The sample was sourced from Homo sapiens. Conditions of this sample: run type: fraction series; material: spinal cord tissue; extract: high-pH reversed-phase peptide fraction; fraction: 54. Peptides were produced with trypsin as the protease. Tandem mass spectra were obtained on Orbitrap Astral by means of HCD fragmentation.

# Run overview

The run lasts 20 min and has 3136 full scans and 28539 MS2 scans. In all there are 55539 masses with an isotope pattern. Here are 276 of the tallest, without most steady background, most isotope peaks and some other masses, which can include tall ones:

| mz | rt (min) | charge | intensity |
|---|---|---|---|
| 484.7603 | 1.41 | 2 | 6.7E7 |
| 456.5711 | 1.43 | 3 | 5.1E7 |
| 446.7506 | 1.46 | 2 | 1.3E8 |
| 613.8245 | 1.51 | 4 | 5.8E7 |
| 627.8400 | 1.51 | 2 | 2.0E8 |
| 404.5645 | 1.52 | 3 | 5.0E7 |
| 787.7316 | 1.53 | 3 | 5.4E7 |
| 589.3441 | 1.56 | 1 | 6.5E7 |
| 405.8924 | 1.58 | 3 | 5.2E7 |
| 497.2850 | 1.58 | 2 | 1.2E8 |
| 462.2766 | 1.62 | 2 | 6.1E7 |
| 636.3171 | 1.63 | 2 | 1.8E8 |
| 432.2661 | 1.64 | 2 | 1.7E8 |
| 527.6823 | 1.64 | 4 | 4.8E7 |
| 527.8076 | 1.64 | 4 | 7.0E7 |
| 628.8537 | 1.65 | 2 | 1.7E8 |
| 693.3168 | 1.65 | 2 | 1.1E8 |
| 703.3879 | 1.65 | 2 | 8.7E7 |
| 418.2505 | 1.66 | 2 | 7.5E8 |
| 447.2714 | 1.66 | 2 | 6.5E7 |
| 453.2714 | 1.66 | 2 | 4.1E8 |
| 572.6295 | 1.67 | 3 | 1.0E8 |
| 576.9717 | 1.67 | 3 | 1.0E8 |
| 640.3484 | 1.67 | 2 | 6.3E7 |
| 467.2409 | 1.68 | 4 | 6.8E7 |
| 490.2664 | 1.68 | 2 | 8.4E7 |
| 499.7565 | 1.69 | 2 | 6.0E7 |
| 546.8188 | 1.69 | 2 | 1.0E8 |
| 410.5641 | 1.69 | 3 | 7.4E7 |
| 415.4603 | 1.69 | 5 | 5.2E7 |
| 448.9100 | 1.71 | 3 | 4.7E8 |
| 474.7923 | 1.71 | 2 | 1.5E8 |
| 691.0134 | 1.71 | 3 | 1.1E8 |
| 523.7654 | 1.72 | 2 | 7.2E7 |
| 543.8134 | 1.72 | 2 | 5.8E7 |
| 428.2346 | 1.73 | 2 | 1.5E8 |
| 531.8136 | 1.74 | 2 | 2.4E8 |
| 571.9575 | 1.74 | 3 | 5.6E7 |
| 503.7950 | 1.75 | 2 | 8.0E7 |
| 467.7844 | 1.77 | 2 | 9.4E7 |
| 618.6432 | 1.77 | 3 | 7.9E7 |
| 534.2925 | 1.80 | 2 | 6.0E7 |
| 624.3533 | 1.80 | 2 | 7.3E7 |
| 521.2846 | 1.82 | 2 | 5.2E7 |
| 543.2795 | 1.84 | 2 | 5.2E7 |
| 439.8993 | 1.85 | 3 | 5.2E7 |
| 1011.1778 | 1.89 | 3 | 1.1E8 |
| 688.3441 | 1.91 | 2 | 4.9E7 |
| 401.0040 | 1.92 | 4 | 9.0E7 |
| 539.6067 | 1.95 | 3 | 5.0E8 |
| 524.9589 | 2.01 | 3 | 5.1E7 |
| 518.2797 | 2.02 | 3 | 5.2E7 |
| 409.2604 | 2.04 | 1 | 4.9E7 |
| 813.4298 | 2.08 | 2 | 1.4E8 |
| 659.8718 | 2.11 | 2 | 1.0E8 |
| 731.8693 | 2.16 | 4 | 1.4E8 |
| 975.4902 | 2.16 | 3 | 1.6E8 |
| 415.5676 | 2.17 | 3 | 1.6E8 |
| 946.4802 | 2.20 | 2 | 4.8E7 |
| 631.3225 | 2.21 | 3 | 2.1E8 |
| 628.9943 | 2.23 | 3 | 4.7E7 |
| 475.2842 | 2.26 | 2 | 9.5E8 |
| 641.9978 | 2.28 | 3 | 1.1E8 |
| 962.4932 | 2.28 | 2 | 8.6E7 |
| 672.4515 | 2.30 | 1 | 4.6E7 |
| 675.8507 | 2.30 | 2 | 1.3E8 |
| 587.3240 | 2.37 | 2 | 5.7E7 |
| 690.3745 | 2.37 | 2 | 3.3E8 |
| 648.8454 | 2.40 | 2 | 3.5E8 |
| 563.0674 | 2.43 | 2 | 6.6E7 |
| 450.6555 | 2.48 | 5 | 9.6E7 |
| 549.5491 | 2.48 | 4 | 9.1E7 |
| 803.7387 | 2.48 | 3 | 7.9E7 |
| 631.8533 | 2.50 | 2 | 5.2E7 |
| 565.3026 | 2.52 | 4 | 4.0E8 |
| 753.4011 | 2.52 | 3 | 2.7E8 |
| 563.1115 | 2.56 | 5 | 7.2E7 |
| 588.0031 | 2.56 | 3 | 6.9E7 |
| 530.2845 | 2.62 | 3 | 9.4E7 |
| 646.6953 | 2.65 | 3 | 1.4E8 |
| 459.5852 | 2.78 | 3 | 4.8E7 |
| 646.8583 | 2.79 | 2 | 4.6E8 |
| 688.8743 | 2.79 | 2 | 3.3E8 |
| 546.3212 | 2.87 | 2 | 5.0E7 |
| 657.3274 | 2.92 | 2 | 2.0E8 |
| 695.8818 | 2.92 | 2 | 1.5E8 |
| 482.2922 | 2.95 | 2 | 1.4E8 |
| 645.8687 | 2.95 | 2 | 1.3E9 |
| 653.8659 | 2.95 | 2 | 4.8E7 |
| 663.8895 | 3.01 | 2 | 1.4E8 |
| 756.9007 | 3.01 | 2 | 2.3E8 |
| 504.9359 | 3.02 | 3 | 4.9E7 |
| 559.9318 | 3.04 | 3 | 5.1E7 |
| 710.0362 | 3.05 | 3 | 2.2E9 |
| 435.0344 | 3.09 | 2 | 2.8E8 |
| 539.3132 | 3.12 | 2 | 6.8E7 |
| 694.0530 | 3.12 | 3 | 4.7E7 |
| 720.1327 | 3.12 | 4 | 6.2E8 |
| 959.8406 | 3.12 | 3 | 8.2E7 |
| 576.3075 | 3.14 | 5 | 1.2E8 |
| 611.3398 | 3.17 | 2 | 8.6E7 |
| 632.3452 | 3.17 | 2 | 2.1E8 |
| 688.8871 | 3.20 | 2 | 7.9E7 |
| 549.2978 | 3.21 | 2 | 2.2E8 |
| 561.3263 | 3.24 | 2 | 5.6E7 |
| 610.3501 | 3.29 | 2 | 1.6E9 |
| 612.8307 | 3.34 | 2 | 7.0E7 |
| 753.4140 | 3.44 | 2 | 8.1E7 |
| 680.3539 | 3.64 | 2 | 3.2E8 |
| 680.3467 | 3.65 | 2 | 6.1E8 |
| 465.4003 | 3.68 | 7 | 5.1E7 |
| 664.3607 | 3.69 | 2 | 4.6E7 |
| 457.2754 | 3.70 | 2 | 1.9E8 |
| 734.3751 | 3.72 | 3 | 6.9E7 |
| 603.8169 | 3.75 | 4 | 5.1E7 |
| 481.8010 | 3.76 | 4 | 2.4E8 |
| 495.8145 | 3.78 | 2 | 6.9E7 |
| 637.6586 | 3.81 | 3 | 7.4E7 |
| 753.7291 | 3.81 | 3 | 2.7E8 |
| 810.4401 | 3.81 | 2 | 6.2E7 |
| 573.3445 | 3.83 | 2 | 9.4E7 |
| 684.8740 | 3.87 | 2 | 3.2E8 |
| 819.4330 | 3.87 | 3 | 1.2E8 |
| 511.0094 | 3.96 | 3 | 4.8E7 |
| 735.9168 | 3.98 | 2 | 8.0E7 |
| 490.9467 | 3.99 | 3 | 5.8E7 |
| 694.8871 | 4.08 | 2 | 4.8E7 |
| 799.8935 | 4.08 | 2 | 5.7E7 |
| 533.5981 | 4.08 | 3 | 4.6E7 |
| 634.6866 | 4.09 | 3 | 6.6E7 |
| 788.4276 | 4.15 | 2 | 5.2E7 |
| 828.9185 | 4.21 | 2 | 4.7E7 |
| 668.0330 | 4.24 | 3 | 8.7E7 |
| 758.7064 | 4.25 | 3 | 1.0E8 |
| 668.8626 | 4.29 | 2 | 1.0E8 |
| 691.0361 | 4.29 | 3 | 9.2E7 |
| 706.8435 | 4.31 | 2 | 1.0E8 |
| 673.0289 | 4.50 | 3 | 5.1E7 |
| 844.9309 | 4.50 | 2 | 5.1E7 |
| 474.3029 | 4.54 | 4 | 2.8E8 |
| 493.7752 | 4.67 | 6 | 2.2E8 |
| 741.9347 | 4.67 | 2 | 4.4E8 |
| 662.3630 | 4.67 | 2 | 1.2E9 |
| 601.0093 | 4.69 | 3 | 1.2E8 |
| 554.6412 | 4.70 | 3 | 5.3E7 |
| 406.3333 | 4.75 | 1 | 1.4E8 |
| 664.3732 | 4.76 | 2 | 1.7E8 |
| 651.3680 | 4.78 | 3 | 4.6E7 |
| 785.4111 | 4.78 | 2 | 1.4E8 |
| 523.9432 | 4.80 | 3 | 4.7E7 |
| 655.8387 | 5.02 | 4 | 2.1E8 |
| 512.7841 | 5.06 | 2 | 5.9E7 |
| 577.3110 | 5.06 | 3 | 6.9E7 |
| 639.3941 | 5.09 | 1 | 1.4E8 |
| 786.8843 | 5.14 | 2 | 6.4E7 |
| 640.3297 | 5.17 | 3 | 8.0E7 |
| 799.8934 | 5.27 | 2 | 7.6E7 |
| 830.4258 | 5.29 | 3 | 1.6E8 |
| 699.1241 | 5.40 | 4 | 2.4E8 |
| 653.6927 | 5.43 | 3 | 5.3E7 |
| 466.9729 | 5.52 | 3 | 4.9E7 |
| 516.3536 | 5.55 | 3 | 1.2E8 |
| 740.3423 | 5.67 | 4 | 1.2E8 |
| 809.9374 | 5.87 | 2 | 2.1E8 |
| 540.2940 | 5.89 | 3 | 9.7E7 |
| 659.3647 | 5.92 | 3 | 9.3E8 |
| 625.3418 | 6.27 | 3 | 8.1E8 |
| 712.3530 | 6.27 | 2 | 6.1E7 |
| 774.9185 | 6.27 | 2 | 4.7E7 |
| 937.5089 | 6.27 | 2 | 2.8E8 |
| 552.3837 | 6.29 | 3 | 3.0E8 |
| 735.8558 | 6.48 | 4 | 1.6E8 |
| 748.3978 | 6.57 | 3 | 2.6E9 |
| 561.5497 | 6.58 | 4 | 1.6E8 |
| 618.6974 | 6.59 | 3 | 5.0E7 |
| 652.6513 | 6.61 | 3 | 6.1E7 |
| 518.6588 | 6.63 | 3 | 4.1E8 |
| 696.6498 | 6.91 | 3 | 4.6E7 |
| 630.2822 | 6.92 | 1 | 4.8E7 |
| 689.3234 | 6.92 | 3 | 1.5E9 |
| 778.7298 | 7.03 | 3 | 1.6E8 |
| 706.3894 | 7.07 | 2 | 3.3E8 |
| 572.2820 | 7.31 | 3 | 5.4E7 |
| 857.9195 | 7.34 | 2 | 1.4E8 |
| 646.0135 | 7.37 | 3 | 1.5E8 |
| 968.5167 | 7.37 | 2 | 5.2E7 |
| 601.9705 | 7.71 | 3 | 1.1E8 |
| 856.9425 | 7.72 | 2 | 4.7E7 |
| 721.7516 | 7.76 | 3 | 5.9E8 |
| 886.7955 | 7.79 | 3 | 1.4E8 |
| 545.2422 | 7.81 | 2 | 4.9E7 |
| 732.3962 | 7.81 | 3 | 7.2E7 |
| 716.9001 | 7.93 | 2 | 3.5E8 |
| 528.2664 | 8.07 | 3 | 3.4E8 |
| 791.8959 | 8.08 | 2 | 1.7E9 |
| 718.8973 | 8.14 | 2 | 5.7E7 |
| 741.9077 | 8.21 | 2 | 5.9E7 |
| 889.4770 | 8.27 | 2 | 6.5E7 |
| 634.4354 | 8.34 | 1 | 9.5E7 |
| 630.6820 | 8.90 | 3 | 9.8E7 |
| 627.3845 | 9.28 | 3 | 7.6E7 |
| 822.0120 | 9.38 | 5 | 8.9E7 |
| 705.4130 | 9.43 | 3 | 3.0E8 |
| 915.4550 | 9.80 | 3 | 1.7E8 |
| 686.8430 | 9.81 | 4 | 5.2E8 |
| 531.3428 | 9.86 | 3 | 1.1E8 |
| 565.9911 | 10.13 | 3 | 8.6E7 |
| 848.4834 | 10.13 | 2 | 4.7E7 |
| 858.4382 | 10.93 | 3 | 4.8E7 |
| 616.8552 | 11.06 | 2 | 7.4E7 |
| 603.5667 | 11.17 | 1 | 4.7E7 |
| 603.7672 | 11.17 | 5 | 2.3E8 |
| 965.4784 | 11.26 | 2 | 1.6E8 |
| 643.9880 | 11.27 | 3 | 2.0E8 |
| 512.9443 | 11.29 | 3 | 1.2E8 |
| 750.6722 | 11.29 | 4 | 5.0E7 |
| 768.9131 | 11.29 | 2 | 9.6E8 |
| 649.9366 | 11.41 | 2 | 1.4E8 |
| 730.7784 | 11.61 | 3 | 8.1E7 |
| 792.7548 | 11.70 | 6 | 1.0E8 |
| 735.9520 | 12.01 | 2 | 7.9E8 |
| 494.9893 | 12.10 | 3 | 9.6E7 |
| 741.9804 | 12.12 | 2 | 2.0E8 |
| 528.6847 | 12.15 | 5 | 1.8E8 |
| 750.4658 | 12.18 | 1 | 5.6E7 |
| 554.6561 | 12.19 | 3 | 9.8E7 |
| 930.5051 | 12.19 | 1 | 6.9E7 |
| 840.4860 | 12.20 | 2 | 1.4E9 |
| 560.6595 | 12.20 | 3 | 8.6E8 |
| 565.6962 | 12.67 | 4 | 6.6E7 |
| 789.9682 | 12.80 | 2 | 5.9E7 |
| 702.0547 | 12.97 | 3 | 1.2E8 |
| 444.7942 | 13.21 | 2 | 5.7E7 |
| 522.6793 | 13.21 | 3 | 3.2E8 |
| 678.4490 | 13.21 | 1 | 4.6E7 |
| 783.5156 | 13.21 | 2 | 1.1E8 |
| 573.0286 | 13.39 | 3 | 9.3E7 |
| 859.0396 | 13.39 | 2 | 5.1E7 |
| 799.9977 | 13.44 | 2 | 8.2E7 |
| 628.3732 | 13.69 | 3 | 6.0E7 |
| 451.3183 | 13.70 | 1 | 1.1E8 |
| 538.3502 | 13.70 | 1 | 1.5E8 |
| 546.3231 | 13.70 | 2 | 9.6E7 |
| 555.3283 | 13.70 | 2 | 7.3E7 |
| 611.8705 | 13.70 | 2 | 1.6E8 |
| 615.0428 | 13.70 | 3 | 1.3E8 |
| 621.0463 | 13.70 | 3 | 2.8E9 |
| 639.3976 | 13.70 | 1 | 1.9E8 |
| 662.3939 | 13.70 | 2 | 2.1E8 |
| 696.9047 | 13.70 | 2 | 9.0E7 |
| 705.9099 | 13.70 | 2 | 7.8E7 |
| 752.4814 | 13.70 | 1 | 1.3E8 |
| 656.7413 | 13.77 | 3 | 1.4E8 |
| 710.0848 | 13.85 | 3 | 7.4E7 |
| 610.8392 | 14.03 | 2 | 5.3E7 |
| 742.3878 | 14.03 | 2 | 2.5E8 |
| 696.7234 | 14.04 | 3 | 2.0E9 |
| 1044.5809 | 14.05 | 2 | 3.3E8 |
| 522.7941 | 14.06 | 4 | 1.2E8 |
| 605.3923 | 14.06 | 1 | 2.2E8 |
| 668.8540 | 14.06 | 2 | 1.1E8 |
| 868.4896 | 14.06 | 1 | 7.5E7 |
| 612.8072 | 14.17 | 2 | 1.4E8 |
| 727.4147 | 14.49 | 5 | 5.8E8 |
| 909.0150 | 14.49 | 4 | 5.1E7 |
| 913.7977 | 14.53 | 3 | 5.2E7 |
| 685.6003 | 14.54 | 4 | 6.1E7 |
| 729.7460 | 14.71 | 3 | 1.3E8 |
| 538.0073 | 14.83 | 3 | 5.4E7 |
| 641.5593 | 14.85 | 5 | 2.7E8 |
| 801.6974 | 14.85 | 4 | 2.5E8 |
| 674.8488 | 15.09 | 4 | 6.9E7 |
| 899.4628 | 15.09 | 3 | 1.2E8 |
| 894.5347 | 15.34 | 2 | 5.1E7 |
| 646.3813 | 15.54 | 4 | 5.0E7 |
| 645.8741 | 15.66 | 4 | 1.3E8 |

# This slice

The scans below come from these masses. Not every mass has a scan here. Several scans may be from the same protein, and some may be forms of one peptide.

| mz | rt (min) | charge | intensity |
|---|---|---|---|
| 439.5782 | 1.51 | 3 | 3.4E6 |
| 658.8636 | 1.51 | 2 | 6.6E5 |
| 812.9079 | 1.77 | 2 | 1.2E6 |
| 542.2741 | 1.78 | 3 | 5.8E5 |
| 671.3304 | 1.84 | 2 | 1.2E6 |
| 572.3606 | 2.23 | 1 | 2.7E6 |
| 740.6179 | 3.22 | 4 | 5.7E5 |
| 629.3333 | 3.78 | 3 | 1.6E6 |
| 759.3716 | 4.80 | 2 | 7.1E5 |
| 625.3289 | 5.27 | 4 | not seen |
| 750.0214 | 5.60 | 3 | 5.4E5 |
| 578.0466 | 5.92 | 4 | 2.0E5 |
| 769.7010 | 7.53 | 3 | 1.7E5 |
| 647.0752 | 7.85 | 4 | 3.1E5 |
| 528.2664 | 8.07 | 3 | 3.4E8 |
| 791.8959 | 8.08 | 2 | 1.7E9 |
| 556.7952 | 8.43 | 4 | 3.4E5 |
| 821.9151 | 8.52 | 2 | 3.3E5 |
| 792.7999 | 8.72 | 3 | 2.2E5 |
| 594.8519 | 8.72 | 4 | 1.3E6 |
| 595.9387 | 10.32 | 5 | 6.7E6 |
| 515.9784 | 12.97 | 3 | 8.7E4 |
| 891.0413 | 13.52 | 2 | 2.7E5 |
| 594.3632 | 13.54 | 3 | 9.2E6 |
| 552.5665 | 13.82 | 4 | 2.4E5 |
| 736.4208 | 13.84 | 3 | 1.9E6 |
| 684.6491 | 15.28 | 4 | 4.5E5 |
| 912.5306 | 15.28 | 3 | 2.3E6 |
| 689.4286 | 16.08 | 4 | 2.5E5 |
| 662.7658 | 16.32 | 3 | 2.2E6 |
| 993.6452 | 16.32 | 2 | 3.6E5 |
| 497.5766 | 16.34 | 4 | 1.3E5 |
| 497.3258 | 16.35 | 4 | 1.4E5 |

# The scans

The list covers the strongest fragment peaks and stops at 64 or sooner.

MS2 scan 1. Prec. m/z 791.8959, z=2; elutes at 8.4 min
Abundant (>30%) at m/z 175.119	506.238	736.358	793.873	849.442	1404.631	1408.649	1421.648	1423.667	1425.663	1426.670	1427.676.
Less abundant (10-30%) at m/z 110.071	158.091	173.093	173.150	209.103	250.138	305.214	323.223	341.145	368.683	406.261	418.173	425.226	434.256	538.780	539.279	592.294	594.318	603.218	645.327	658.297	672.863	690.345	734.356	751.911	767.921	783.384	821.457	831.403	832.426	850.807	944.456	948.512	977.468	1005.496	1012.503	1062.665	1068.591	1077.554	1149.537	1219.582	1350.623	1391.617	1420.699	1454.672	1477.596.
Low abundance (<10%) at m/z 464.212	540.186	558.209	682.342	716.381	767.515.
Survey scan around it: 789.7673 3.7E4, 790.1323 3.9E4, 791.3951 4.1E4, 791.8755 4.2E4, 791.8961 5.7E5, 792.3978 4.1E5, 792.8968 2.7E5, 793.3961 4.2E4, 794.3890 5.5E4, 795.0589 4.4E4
Shortlist:
1. (tmtpro)-EGMNIVEAMER (confidence 99%)
Fragment matches: y1-NH3 (158.091), y1 (175.119), intact tag (305.214), a1 (406.261), y3-NH3 (418.173), b1 (434.256), y4 (506.238), a3 (594.318), b4 (736.358), precursor-NH3²⁺ (783.384), b5 (849.442), y8-NH3 (944.456), b6 (948.512), b7 (1077.554), y10 (1149.537)

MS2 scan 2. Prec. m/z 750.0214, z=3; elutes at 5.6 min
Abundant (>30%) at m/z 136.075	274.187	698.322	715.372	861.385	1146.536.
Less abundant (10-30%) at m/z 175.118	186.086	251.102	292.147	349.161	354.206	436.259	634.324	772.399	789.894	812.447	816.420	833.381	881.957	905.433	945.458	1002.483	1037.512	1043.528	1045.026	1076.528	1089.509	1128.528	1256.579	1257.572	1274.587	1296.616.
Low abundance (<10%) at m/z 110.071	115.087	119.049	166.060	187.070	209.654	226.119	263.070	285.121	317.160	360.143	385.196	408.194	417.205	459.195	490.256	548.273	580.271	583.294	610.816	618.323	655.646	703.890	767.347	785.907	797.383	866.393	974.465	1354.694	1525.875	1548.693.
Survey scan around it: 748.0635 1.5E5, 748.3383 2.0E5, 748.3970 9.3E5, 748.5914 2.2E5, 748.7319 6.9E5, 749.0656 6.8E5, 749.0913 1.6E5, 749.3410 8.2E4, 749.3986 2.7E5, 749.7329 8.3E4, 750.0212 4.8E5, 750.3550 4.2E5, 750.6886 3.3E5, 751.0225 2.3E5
Shortlist:
1. (tmtpro)-MM(ox)DYLQGSGETPQTDVR (confidence 90%)
2. (tmtpro)-M(ox)MDYLQGSGETPQTDVR (confidence 10%)
Fragment matches (best match): imm Y (136.075), y1 (175.118), int(QG) (186.086), int(GE) (187.070), int(PQ) (226.119), int(M(ox)D) (263.070), y2 (274.187), b1 (436.259), y4 (490.256), b2 (583.294), y5 (618.323), b3 (698.322), y6 (715.372), b4-CH4SO (797.383), y7 (816.420), y15²⁺ (833.381), b4 (861.385), y8 (945.458), b5 (974.465), y9 (1002.483), y10 (1089.509), y11-H2O (1128.528), y11 (1146.536), y12-H2O (1256.579), y12-NH3 (1257.572), y12 (1274.587)

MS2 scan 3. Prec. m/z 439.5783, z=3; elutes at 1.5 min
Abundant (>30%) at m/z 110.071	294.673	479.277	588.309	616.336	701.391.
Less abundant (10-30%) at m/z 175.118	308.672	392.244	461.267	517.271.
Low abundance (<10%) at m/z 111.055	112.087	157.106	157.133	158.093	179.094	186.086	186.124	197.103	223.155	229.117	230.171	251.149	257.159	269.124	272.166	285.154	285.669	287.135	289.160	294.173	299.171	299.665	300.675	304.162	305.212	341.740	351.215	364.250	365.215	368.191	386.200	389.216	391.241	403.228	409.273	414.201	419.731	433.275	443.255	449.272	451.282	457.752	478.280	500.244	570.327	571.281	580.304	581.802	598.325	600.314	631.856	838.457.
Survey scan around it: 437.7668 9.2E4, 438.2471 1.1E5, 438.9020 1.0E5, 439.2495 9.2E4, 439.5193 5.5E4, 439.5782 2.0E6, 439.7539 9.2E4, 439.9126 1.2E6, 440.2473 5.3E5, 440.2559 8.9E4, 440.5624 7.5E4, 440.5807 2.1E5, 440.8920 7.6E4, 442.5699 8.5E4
Shortlist:
1. (tmtpro)-SSHIANVER (confidence 99%)
Fragment matches: imm H (110.071), imm R-NH3 (112.087), y1-H2O (157.106), y1-NH3 (158.093), y1 (175.118), int(AN) (186.086), int(HI-CO) (223.155), int(VE) (229.117), int(HI) (251.149), int(ANV) (285.154), y2-NH3 (287.135), int(IAN) (299.171), b3-H2O²⁺ (299.665), y2 (304.162), intact tag (305.212), b3²⁺ (308.672), a1 (364.250), b4²⁺ (365.215), y3-NH3 (386.200), b1 (392.244), y3 (403.228), y7²⁺ (419.731), a2 (451.282), b6²⁺ (457.752), b2-H2O (461.267), b2 (479.277), y4-NH3 (500.244), y4 (517.271), y5-NH3 (571.281), y5 (588.309), b3-H2O (598.325), b3 (616.336), y6 (701.391), y7 (838.457)

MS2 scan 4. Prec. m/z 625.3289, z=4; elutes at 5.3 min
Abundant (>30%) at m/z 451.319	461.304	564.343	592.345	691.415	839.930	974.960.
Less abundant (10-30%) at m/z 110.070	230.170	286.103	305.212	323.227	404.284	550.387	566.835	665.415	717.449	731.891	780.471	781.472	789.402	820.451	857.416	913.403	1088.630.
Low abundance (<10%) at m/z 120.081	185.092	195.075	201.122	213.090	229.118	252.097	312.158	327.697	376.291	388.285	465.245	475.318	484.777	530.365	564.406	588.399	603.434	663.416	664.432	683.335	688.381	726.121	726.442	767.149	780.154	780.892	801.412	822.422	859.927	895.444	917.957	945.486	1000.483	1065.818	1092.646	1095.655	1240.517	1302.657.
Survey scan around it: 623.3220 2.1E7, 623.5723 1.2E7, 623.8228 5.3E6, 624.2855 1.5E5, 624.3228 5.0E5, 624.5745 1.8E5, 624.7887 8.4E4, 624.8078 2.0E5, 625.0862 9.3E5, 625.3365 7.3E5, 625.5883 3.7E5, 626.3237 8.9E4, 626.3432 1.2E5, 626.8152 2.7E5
Shortlist:
1. (tmtpro)-VGMVETN(deam)SQDRPVDDVK(tmtpro) (confidence 98%)
Fragment matches: int(VE-CO) (201.122), int(VE) (229.118), intact tag (305.212), a1 (376.291), b1 (404.284), y1 (451.319), b2 (461.304), y2 (550.387), a3 (564.343), y7²⁺ (566.835), b3 (592.345), a4 (663.416), y3 (665.415), y9²⁺ (688.381), b4 (691.415), y10²⁺ (731.891), y11-NH3²⁺ (780.892), y11²⁺ (789.402), b5 (820.451), y12²⁺ (839.930), b13²⁺ (859.927), y13-H2O²⁺ (895.444), y14-NH3²⁺ (945.486), b15²⁺ (974.960)

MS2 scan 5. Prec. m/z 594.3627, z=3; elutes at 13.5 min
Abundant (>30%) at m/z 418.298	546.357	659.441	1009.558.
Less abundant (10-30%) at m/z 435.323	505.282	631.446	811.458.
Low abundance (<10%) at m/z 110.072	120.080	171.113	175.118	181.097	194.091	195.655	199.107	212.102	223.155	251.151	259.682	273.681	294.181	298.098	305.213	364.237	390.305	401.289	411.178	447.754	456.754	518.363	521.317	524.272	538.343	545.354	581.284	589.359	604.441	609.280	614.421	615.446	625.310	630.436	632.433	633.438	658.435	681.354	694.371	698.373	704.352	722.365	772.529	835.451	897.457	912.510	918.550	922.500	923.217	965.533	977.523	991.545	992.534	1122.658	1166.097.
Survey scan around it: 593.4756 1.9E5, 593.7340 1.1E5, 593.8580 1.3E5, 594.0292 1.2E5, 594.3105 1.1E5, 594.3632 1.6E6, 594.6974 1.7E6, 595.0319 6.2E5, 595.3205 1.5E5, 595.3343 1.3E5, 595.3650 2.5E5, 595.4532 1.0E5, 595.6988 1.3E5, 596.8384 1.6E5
Shortlist:
1. (tmtpro)-LQIIPTLC(cam)HLLR (confidence 99%)
Fragment matches: imm H (110.072), int(PT-CO) (171.113), y1 (175.118), int(PT-H2O) (181.097), int(PT) (199.107), int(HL-CO) (223.155), int(HL) (251.151), int(C(cam)H) (298.098), intact tag (305.213), int(HLL) (364.237), a1 (390.305), y3 (401.289), int(LC(cam)H) (411.178), b1 (418.298), y7-H2O²⁺ (447.754), y7²⁺ (456.754), y8²⁺ (505.282), a2 (518.363), y4-NH3 (521.317), y4 (538.343), b2 (546.357), int(PTLC(cam)H) (609.280), a3 (631.446), b3 (659.441), y5-NH3 (681.354), y5 (698.373), int(PTLC(cam)HL) (722.365), b4 (772.529), y6 (811.458), y7 (912.510), y8-H2O (991.545), y8-NH3 (992.534), y8 (1009.558), y9 (1122.658)

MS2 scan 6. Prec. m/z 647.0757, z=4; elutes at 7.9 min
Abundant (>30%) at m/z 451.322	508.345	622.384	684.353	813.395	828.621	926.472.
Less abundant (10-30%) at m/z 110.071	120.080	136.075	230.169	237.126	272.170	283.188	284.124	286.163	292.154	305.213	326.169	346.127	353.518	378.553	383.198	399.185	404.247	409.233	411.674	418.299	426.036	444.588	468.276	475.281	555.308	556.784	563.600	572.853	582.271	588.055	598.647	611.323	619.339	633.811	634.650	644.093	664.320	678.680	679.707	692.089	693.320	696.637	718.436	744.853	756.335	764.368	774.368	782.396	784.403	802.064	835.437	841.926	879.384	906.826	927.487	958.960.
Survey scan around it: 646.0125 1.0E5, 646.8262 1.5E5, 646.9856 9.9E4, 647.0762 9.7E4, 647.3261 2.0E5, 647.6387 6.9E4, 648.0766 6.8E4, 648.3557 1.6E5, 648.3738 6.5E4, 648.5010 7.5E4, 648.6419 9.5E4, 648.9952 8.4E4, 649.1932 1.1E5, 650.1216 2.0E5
Shortlist:
1. (tmtpro)-YSEEILGPLDHDDQC(cam)GK(tmtpro) via the M+1 peak (confidence 99%)
Fragment matches: imm H (110.071), imm Y (136.075), intact tag (305.213), int(PLD) (326.169), y1 (451.322), b1 (468.276), y2 (508.345), b2 (555.308), y7²⁺ (582.271), b3 (684.353), y10²⁺ (744.853), y11-H2O²⁺ (764.368), b4 (813.395), b5 (926.472), b14²⁺ (958.960)

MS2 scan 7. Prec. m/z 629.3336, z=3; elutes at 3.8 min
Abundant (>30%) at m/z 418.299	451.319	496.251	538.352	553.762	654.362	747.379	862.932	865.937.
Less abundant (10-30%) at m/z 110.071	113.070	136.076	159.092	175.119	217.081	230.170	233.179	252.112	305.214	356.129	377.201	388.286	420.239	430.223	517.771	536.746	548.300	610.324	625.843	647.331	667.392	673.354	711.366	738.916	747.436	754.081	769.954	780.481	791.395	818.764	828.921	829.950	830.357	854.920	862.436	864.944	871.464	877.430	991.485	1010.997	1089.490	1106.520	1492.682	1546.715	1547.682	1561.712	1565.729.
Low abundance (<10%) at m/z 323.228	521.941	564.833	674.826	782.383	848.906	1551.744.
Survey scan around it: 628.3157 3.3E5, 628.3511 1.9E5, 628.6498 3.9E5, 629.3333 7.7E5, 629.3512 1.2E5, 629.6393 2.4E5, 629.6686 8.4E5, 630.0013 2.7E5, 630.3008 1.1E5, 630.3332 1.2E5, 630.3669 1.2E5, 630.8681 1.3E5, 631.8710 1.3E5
Shortlist:
1. (tmtpro)-DRNWDDIESK(tmtpro) (confidence 99%)
Fragment matches: imm W (159.092), intact tag (305.214), b1 (420.239), b4-NH3²⁺ (430.223), y1 (451.319), b5²⁺ (496.251), y2 (538.352), b6²⁺ (553.762), y3 (667.392), b3-NH3 (673.354), b8²⁺ (674.826), y4 (780.481), b5 (991.485), b6-NH3 (1089.490), b6 (1106.520)

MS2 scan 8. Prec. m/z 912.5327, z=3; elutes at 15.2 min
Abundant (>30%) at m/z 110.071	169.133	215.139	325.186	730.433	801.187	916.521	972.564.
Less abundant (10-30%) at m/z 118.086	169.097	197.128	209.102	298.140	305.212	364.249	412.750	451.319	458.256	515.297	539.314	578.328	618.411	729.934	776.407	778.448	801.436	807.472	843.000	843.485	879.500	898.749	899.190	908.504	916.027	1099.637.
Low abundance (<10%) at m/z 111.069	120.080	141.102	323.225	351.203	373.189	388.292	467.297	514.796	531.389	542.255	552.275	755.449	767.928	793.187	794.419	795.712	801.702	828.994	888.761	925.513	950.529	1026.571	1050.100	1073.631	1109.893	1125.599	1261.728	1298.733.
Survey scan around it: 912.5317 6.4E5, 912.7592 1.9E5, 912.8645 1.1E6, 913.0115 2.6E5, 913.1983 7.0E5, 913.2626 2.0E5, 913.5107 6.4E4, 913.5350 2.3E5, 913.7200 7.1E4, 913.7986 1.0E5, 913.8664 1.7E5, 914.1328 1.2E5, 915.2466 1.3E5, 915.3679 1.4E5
Shortlist:
1. (tmtpro)-SC(cam)LITFK(tmtpro)PGAFIPGVPVQPV (confidence 99%)
Fragment matches: y1 (118.086), imm F (120.080), y2-H2O (197.128), y2 (215.139), intact tag (305.212), y3-H2O (325.186), int(PGVP) (351.203), a1 (364.249), int(PGAF) (373.189), y5 (539.314), b2 (552.275), int(PGVPVQ) (578.328), b7²⁺ (729.934), b7²⁺ 13C (730.433), b4 (778.448), b5 (879.500), b11²⁺ (916.027), b12²⁺ (972.564), b6 (1026.571)

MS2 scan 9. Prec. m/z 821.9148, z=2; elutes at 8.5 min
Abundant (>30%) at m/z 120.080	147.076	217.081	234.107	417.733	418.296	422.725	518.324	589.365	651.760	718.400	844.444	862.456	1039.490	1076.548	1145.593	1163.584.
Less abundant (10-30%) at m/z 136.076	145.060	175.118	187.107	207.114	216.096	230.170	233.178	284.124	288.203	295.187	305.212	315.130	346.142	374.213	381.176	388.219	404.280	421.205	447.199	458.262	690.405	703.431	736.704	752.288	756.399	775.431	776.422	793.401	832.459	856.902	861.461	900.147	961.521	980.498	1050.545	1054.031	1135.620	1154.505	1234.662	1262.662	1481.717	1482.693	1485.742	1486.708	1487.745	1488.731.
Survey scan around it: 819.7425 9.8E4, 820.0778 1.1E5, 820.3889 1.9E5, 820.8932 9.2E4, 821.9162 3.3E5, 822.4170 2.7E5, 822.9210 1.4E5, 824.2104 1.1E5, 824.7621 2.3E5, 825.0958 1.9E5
Shortlist: no peptide assigned

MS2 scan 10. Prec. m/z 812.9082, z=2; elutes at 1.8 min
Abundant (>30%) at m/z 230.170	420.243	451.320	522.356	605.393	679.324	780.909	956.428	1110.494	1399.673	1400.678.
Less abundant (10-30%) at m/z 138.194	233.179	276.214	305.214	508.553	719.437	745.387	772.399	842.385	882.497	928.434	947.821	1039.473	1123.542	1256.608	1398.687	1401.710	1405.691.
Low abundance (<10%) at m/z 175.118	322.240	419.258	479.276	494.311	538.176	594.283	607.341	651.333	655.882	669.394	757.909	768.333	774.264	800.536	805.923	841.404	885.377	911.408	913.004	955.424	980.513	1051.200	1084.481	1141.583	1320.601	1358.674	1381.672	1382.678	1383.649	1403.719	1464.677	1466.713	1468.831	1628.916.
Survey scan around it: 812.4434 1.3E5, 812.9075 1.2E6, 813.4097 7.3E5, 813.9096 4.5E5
Shortlist:
1. (tmtpro)-DSGDYNM(ox)AK(tmtpro) (confidence 99%)
Fragment matches: intact tag (305.214), b1 (420.243), y1 (451.320), a2 (479.276), y2 (522.356), y8-H2O²⁺ (594.283), y3-CH4SO (605.393), y3 (669.394), b4 (679.324), y4-CH4SO (719.437), precursor-CH4SO²⁺ (780.909), b5 (842.385), y5-CH4SO (882.497), a6 (928.434), b6 (956.428), b7-CH4SO (1039.473), y8-CH4SO (1141.583)

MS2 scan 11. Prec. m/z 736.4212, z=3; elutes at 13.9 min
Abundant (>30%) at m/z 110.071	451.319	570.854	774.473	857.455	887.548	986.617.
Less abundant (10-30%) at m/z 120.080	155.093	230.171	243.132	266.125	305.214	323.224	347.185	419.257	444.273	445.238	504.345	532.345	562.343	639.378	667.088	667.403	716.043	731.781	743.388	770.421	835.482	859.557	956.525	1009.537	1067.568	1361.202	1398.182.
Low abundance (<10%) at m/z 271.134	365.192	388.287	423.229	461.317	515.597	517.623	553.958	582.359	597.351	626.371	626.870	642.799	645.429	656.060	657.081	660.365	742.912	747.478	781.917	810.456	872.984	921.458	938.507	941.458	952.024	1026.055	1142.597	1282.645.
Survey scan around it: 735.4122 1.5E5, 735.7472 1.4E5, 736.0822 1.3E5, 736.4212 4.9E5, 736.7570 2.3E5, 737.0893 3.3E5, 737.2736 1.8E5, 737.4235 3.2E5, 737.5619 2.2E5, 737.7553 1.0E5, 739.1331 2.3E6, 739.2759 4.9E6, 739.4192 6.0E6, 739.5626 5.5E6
Shortlist:
1. (tmtpro)-NIIELVHQVSMGMK(tmtpro) (confidence 99%)
Fragment matches: imm H (110.071), int(IE) (243.132), int(HQ) (266.125), intact tag (305.214), int(VHQ) (365.192), b1 (419.257), y1 (451.319), a2 (504.345), b2 (532.345), b7²⁺ (562.343), y2 (582.359), b8²⁺ (626.371), b8²⁺ 13C (626.870), y3 (639.378), b3 (645.429), b9-NH3²⁺ (667.403), y4 (770.421), b4 (774.473), y11²⁺ (781.917), y5 (857.455), a5 (859.557), b5 (887.548), y6-H2O (938.507), y6 (956.525), b6 (986.617), y7-NH3 (1067.568)

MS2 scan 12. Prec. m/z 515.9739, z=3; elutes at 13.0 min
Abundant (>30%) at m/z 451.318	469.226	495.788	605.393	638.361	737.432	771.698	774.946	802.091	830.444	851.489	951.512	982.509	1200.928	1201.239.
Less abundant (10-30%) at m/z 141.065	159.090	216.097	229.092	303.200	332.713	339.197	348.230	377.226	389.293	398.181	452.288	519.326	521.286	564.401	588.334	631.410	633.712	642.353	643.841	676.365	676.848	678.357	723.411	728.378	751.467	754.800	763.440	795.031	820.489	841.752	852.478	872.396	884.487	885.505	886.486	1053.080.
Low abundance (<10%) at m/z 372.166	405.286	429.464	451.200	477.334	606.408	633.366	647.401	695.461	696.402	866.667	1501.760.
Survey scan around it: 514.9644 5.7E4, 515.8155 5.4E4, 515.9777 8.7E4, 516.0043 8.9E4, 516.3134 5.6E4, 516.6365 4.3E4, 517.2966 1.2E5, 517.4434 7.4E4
Shortlist:
1. (tmtpro)-FWVNMIK(tmtpro) (confidence 98%)
Fragment matches: imm W (159.090), y3²⁺ (348.230), y1 (451.318), b1 (452.288), y2 (564.401), b2 (638.361), b3 (737.432), b4 (851.489), b5 (982.509)

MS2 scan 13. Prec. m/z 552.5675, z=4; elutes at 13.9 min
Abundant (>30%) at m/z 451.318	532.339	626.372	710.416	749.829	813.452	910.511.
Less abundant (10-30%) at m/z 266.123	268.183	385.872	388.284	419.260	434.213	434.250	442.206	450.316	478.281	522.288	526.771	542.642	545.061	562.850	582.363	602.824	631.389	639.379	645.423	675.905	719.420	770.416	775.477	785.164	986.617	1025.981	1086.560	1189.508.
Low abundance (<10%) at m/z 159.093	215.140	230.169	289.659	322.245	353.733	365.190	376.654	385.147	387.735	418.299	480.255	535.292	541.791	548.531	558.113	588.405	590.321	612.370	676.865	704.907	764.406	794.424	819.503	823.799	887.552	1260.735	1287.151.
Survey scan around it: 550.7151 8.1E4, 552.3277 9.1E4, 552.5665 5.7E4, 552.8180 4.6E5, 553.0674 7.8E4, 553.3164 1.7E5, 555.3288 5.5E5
The same neutral mass as scan 11, at another charge and at about the same time. The peaks in common include that scan's b3, b5, b6, b8²⁺, y1, y2, y3 and y4.
Shortlist:
1. (tmtpro)-NIIELVHQVSMGMK(tmtpro) (confidence 99%)
Fragment matches: int(VHQ) (365.190), b1 (419.260), y1 (451.318), b2 (532.339), y2 (582.363), b8²⁺ (626.372), y3 (639.379), b3 (645.423), b9²⁺ (675.905), b10-H2O²⁺ (710.416), b10²⁺ (719.420), y4 (770.416), b12²⁺ (813.452), b5 (887.552), b6 (986.617)

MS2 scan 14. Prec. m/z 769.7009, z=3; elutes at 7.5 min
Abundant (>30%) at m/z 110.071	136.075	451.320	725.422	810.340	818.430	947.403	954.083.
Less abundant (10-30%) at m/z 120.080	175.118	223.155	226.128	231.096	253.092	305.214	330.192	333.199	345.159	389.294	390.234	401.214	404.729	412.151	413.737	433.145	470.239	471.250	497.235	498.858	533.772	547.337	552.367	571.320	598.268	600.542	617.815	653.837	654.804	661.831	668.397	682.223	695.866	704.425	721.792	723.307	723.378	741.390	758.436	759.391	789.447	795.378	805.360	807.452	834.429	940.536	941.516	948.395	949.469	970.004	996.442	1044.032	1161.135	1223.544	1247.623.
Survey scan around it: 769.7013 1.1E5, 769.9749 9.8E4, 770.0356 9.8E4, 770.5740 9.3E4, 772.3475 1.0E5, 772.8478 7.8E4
Shortlist:
1. (tmtpro)-SLYGTEEYLHPDMYER (confidence 99%)
Fragment matches: imm H (110.071), imm Y (136.075), y1 (175.118), intact tag (305.214), y4 (598.268), b3 (668.397), b4 (725.422), y6 (810.340), y7 (947.403), y9 (1223.544), b8 (1247.623)

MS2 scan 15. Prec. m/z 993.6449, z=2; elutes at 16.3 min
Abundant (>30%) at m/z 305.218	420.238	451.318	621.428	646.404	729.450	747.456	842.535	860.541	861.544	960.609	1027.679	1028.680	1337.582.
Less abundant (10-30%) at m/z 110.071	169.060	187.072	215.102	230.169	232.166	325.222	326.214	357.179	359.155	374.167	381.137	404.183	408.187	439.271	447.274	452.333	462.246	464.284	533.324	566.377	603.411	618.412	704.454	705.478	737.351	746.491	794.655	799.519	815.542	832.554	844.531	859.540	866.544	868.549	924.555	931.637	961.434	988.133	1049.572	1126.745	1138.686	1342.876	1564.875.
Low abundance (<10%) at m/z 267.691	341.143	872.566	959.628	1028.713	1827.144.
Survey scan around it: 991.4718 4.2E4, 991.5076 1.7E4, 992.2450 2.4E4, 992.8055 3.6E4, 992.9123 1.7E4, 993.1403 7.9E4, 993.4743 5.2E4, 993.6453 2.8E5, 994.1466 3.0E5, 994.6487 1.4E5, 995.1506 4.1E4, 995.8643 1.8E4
Shortlist:
1. (tmtpro)-DLLTLVPPLVGLK(tmtpro) (confidence 99%)
Fragment matches: b1 (420.238), y1 (451.318), int(PPLVG) (464.284), b2 (533.324), y3-H2O (603.411), a3 (618.412), y3 (621.428), b3 (646.404), b4-H2O (729.450), b4 (747.456), b5-H2O (842.535), b5 (860.541), b5 13C (861.544), y7 (1027.679), y7 13C (1028.680), y8 (1126.745)

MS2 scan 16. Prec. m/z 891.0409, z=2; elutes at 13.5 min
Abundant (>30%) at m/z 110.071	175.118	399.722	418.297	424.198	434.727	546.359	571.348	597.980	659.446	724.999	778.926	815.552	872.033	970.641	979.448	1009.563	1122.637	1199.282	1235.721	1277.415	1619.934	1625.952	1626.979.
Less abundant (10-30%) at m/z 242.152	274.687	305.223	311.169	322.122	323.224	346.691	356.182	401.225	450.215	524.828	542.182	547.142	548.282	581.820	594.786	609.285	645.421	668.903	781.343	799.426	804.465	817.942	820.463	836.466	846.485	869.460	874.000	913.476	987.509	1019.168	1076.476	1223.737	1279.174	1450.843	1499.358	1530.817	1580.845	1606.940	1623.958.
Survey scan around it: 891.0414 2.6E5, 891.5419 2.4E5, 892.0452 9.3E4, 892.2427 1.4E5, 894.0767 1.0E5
The same neutral mass as scan 5, in a different charge state and at about the same time. Shared peaks include that scan's b1, b2, b3, y1, y8 and y9.
Shortlist:
1. (tmtpro)-LQIIPTLC(cam)HLLR (confidence 99%)
Fragment matches: imm H (110.071), y1 (175.118), b1 (418.297), b2 (546.359), b3 (659.446), b6 (970.641), y8 (1009.563), y9 (1122.637), y10 (1235.721), b11 (1606.940)

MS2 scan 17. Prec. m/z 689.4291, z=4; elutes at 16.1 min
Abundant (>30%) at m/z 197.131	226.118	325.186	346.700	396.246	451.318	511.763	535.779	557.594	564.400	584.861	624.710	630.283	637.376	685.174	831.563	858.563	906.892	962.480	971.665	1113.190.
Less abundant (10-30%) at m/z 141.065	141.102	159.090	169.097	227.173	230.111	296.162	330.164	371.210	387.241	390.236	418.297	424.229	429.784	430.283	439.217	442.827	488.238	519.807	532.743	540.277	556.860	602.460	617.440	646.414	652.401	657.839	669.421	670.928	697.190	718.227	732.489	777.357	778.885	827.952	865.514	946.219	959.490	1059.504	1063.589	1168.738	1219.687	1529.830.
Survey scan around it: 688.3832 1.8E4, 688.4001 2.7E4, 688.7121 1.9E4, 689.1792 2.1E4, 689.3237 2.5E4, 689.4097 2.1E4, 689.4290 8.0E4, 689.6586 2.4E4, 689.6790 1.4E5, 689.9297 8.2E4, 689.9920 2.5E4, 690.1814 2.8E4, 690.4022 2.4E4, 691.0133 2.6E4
Shortlist:
1. (tmtpro)-ELVLVIGTGISAAVAPQVPALK(tmtpro) (confidence 90%)
Fragment matches: y1 (451.318), y2 (564.400), b3 (646.414), precursor-NH3⁴⁺ (685.174), y4 (732.489), y5 (831.563), b5 (858.563), b6 (971.665), b9-H2O (1168.738)

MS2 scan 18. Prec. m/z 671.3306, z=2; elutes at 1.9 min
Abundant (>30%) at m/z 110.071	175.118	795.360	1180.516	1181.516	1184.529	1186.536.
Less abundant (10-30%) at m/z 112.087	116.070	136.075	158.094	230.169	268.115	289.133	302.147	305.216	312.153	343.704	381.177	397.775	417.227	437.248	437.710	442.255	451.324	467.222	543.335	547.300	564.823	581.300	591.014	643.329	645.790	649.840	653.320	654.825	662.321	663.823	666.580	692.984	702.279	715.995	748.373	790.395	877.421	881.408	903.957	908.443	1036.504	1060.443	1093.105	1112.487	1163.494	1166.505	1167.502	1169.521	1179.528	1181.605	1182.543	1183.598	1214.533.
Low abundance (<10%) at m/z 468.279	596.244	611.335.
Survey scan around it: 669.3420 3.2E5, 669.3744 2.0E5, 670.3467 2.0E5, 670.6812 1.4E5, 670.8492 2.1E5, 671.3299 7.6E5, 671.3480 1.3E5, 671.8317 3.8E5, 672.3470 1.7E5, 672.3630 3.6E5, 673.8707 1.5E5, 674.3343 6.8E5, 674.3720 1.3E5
Shortlist:
1. (tmtpro)-C(cam)ESNLQMR (confidence 99%)
Fragment matches: imm R-NH3 (112.087), y1-NH3 (158.094), y1 (175.118), y2-NH3 (289.133), a1 (437.248), y4 (547.300), a3 (653.320), precursor-H2O²⁺ (662.321), y6 (748.373), b4 (795.360), y7 (877.421), b5 (908.443), b6 (1036.504)

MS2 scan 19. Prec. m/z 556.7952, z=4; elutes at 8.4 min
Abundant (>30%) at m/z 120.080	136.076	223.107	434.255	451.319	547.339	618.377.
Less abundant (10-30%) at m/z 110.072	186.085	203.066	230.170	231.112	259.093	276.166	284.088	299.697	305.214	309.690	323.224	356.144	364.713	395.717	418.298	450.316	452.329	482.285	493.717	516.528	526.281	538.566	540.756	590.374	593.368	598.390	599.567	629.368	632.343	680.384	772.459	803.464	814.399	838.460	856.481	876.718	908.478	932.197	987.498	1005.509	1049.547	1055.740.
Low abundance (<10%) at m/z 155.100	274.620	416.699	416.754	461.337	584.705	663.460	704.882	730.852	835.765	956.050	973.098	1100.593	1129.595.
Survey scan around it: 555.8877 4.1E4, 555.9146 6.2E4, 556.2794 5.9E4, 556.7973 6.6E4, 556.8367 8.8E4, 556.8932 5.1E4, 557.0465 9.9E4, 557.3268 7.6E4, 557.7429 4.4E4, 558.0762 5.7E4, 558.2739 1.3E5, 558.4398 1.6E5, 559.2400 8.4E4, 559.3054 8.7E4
Shortlist:
1. (tmtpro)-EIAQGDSISYEEFK(tmtpro) (confidence 99%)
Fragment matches: imm F (120.080), imm Y (136.076), int(QG) (186.085), int(DS) (203.066), int(EE) (259.093), y2²⁺ (299.697), intact tag (305.214), b1 (434.255), y1 (451.319), b2 (547.339), a3 (590.374), y2 (598.390), b3 (618.377), y10-H2O²⁺ (730.852), b5 (803.464), y4-H2O (838.460), y4 (856.481), b7-H2O (987.498), b7 (1005.509), b8-H2O (1100.593)

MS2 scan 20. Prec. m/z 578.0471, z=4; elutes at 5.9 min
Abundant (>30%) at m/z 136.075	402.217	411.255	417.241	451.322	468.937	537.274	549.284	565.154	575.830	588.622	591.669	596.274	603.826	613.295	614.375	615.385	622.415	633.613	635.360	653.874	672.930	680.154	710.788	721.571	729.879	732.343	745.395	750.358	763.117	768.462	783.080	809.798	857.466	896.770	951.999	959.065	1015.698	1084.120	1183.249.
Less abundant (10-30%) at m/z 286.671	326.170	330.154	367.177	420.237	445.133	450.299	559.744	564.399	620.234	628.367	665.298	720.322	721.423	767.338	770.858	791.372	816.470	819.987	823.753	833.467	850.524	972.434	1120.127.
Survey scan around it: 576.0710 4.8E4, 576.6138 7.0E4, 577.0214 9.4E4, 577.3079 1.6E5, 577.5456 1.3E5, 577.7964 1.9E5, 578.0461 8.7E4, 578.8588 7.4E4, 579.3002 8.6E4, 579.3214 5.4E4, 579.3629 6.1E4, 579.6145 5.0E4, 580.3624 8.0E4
Shortlist:
1. (tmtpro)-DENSVELTM(ox)AEGPYK(tmtpro) via the M+2 peak (confidence 95%)
Fragment matches: imm Y (136.075), b1 (420.237), y1 (451.322), b2 (549.284), y2 (614.375), y10²⁺ (729.879), b4-H2O (732.343), b4 (750.358), y4 (768.462)

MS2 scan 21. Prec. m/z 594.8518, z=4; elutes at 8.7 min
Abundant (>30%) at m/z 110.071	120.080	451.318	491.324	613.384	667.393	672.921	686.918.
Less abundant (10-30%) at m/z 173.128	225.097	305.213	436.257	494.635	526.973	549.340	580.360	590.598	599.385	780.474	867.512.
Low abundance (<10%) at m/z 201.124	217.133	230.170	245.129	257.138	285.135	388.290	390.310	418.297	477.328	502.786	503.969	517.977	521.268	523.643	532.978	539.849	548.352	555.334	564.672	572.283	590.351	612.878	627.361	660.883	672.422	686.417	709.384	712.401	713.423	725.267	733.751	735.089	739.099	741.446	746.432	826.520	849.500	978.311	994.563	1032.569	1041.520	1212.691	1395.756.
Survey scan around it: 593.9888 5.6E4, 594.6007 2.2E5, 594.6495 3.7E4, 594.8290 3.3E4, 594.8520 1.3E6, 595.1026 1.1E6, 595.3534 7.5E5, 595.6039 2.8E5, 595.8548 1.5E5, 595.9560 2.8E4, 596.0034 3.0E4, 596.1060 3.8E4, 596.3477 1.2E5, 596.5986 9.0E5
Shortlist:
1. (tmtpro)-MIK(tmtpro)PFFHSLSEK(tmtpro) (confidence 99%)
Fragment matches: imm H (110.071), imm F (120.080), int(SL-CO) (173.128), int(SL) (201.124), int(PF-CO) (217.133), int(HS) (225.097), int(PF) (245.129), int(FH-CO) (257.138), int(FH) (285.135), intact tag (305.213), b1 (436.257), y1 (451.318), b3²⁺ (491.324), y6²⁺ (502.786), b7³⁺ (503.969), b8³⁺ (532.978), b4²⁺ (539.849), b2 (549.340), y2 (580.360), precursor-H2O⁴⁺ (590.351), precursor-NH3⁴⁺ (590.598), b5²⁺ (613.384), y3 (667.393), b6²⁺ (686.918), y4 (780.474), y5-H2O (849.500), y5 (867.512), y9 (1395.756)

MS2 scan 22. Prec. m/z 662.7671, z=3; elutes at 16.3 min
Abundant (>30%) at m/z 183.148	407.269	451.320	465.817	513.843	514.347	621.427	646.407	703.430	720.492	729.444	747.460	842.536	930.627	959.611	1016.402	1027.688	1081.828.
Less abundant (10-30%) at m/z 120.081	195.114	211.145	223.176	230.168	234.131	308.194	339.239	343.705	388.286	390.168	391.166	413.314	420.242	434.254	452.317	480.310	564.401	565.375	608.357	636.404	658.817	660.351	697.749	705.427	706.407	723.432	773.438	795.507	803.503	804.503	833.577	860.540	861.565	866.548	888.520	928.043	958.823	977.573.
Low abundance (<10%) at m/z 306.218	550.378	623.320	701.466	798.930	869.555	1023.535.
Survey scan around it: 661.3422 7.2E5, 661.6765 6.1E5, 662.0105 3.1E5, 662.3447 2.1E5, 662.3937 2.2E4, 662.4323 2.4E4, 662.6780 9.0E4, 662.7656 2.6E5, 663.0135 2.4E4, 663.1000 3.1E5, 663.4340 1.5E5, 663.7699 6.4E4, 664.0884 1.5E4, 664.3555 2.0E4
The same neutral mass as scan 15, in a different charge state and at about the same time. Recurring here: scan 15's b1, b3, b4, b5, y1, y3 and y7.
Shortlist:
1. (tmtpro)-DLLTLVPPLVGLK(tmtpro) (confidence 99%)
Fragment matches: int(PL-CO) (183.148), int(PP) (195.114), int(PL) (211.145), int(PPL) (308.194), b1 (420.242), y1 (451.320), y6²⁺ (465.817), y7²⁺ (514.347), y2 (564.401), y3 (621.427), b3 (646.407), y4 (720.492), b4-H2O (729.444), b4 (747.460), y5 (833.577), b5-H2O (842.536), b5 (860.540), y6 (930.627), b6 (959.611), y7 (1027.688)

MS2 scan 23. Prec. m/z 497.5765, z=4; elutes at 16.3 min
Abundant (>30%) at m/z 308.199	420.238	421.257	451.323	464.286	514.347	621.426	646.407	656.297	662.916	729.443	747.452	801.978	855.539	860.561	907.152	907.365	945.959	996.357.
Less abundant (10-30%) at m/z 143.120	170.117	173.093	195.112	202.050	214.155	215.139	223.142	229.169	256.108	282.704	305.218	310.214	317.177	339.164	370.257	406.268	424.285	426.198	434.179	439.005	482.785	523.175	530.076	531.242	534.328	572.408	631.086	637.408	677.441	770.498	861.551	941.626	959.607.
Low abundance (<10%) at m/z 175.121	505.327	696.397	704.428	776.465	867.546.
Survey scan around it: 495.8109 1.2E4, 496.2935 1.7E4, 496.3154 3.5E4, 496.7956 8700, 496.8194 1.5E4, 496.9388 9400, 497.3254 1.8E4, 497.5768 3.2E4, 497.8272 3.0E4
Shortlist:
1. (tmtpro)-DLLTLVPPLVGLK(tmtpro) via the M+1 peak (confidence 99%)
Fragment matches: y2²⁺ (282.704), int(LVP) (310.214), b1 (420.238), y1 (451.323), int(PPLVG) (464.286), a2 (505.327), y7²⁺ (514.347), y3 (621.426), b3 (646.407), b4-H2O (729.443), b4 (747.452), b6 (959.607)

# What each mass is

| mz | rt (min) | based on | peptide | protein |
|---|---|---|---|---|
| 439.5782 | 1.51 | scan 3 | (tmtpro)-SSHIANVER | GSN |
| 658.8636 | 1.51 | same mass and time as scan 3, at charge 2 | (tmtpro)-SSHIANVER | GSN |
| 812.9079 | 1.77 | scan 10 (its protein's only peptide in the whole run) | (tmtpro)-DSGDYNM(ox)AK(tmtpro) | ENSA (or a close relative) (rests on one peptide) |
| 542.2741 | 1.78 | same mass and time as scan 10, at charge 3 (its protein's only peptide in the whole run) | (tmtpro)-DSGDYNM(ox)AK(tmtpro) | ENSA (or a close relative) (rests on one peptide) |
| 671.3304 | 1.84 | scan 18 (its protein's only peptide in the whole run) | (tmtpro)-C(cam)ESNLQMR | ITGA3 (rests on one peptide) |
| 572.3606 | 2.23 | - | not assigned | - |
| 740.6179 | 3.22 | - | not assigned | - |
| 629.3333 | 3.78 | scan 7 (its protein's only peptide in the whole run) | (tmtpro)-DRNWDDIESK(tmtpro) | CEP170 (or a close relative) (rests on one peptide) |
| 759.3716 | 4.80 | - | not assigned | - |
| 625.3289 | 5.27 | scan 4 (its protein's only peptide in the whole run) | (tmtpro)-VGMVETN(deam)SQDRPVDDVK(tmtpro) | PPIL1 (rests on one peptide) |
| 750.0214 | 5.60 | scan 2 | (tmtpro)-MM(ox)DYLQGSGETPQTDVR (site uncertain) | GANAB |
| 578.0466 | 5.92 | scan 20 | (tmtpro)-DENSVELTM(ox)AEGPYK(tmtpro) via the M+2 peak | GANAB |
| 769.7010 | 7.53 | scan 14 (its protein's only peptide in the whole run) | (tmtpro)-SLYGTEEYLHPDMYER | TBK1 (rests on one peptide) |
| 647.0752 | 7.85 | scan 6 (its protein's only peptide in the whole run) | (tmtpro)-YSEEILGPLDHDDQC(cam)GK(tmtpro) via the M+1 peak | PLXNA4 (rests on one peptide) |
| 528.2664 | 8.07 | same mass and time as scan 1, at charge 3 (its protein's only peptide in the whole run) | (tmtpro)-EGMNIVEAMER | PPIA (rests on one peptide) |
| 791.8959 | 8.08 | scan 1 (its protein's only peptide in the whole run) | (tmtpro)-EGMNIVEAMER | PPIA (rests on one peptide) |
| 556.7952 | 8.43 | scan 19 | (tmtpro)-EIAQGDSISYEEFK(tmtpro) | LPCAT2 |
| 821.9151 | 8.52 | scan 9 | not assigned | - |
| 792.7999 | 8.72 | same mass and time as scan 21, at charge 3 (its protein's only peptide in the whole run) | (tmtpro)-MIK(tmtpro)PFFHSLSEK(tmtpro) | TXN (rests on one peptide) |
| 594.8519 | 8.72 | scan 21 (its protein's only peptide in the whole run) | (tmtpro)-MIK(tmtpro)PFFHSLSEK(tmtpro) | TXN (rests on one peptide) |
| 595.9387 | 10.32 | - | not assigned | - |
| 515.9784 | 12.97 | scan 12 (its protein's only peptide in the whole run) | (tmtpro)-FWVNMIK(tmtpro) | PLXNA4 (rests on one peptide) |
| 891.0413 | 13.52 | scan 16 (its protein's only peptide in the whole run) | (tmtpro)-LQIIPTLC(cam)HLLR | GSDME (rests on one peptide) |
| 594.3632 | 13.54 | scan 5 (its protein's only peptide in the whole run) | (tmtpro)-LQIIPTLC(cam)HLLR | GSDME (rests on one peptide) |
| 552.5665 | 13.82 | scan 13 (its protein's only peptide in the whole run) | (tmtpro)-NIIELVHQVSMGMK(tmtpro) | SYK (rests on one peptide) |
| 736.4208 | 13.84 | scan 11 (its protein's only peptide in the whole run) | (tmtpro)-NIIELVHQVSMGMK(tmtpro) | SYK (rests on one peptide) |
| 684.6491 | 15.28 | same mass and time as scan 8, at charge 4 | (tmtpro)-SC(cam)LITFK(tmtpro)PGAFIPGVPVQPV | LPCAT2 |
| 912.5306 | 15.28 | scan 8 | (tmtpro)-SC(cam)LITFK(tmtpro)PGAFIPGVPVQPV | LPCAT2 |
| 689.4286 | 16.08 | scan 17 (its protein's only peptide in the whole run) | (tmtpro)-ELVLVIGTGISAAVAPQVPALK(tmtpro) | FAM118B (rests on one peptide) |
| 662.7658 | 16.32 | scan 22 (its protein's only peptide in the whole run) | (tmtpro)-DLLTLVPPLVGLK(tmtpro) | SLC41A3 (rests on one peptide) |
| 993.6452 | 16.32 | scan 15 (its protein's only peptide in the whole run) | (tmtpro)-DLLTLVPPLVGLK(tmtpro) | SLC41A3 (rests on one peptide) |
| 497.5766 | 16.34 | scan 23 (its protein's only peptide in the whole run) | (tmtpro)-DLLTLVPPLVGLK(tmtpro) via the M+1 peak | SLC41A3 (rests on one peptide) |
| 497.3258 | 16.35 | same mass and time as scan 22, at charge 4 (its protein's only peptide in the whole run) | (tmtpro)-DLLTLVPPLVGLK(tmtpro) | SLC41A3 (rests on one peptide) |

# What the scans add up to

- Scans 2 and 20: 2 peptides of Neutral alpha-glucosidase AB (GANAB, Q14697). These scans cover residues 134-148 and 338-354 of its 944 residues.
- Scans 6 and 12: 2 peptides of Plexin-A4 (PLXNA4, Q9HCM2). These scans cover residues 1747-1753 and 1860-1876 of its 1894 residues.
- Scans 8 and 19: 2 peptides of Lysophosphatidylcholine acyltransferase 2 (LPCAT2, Q7L5N7). These scans cover residues 227-246 and 474-487 of its 544 residues.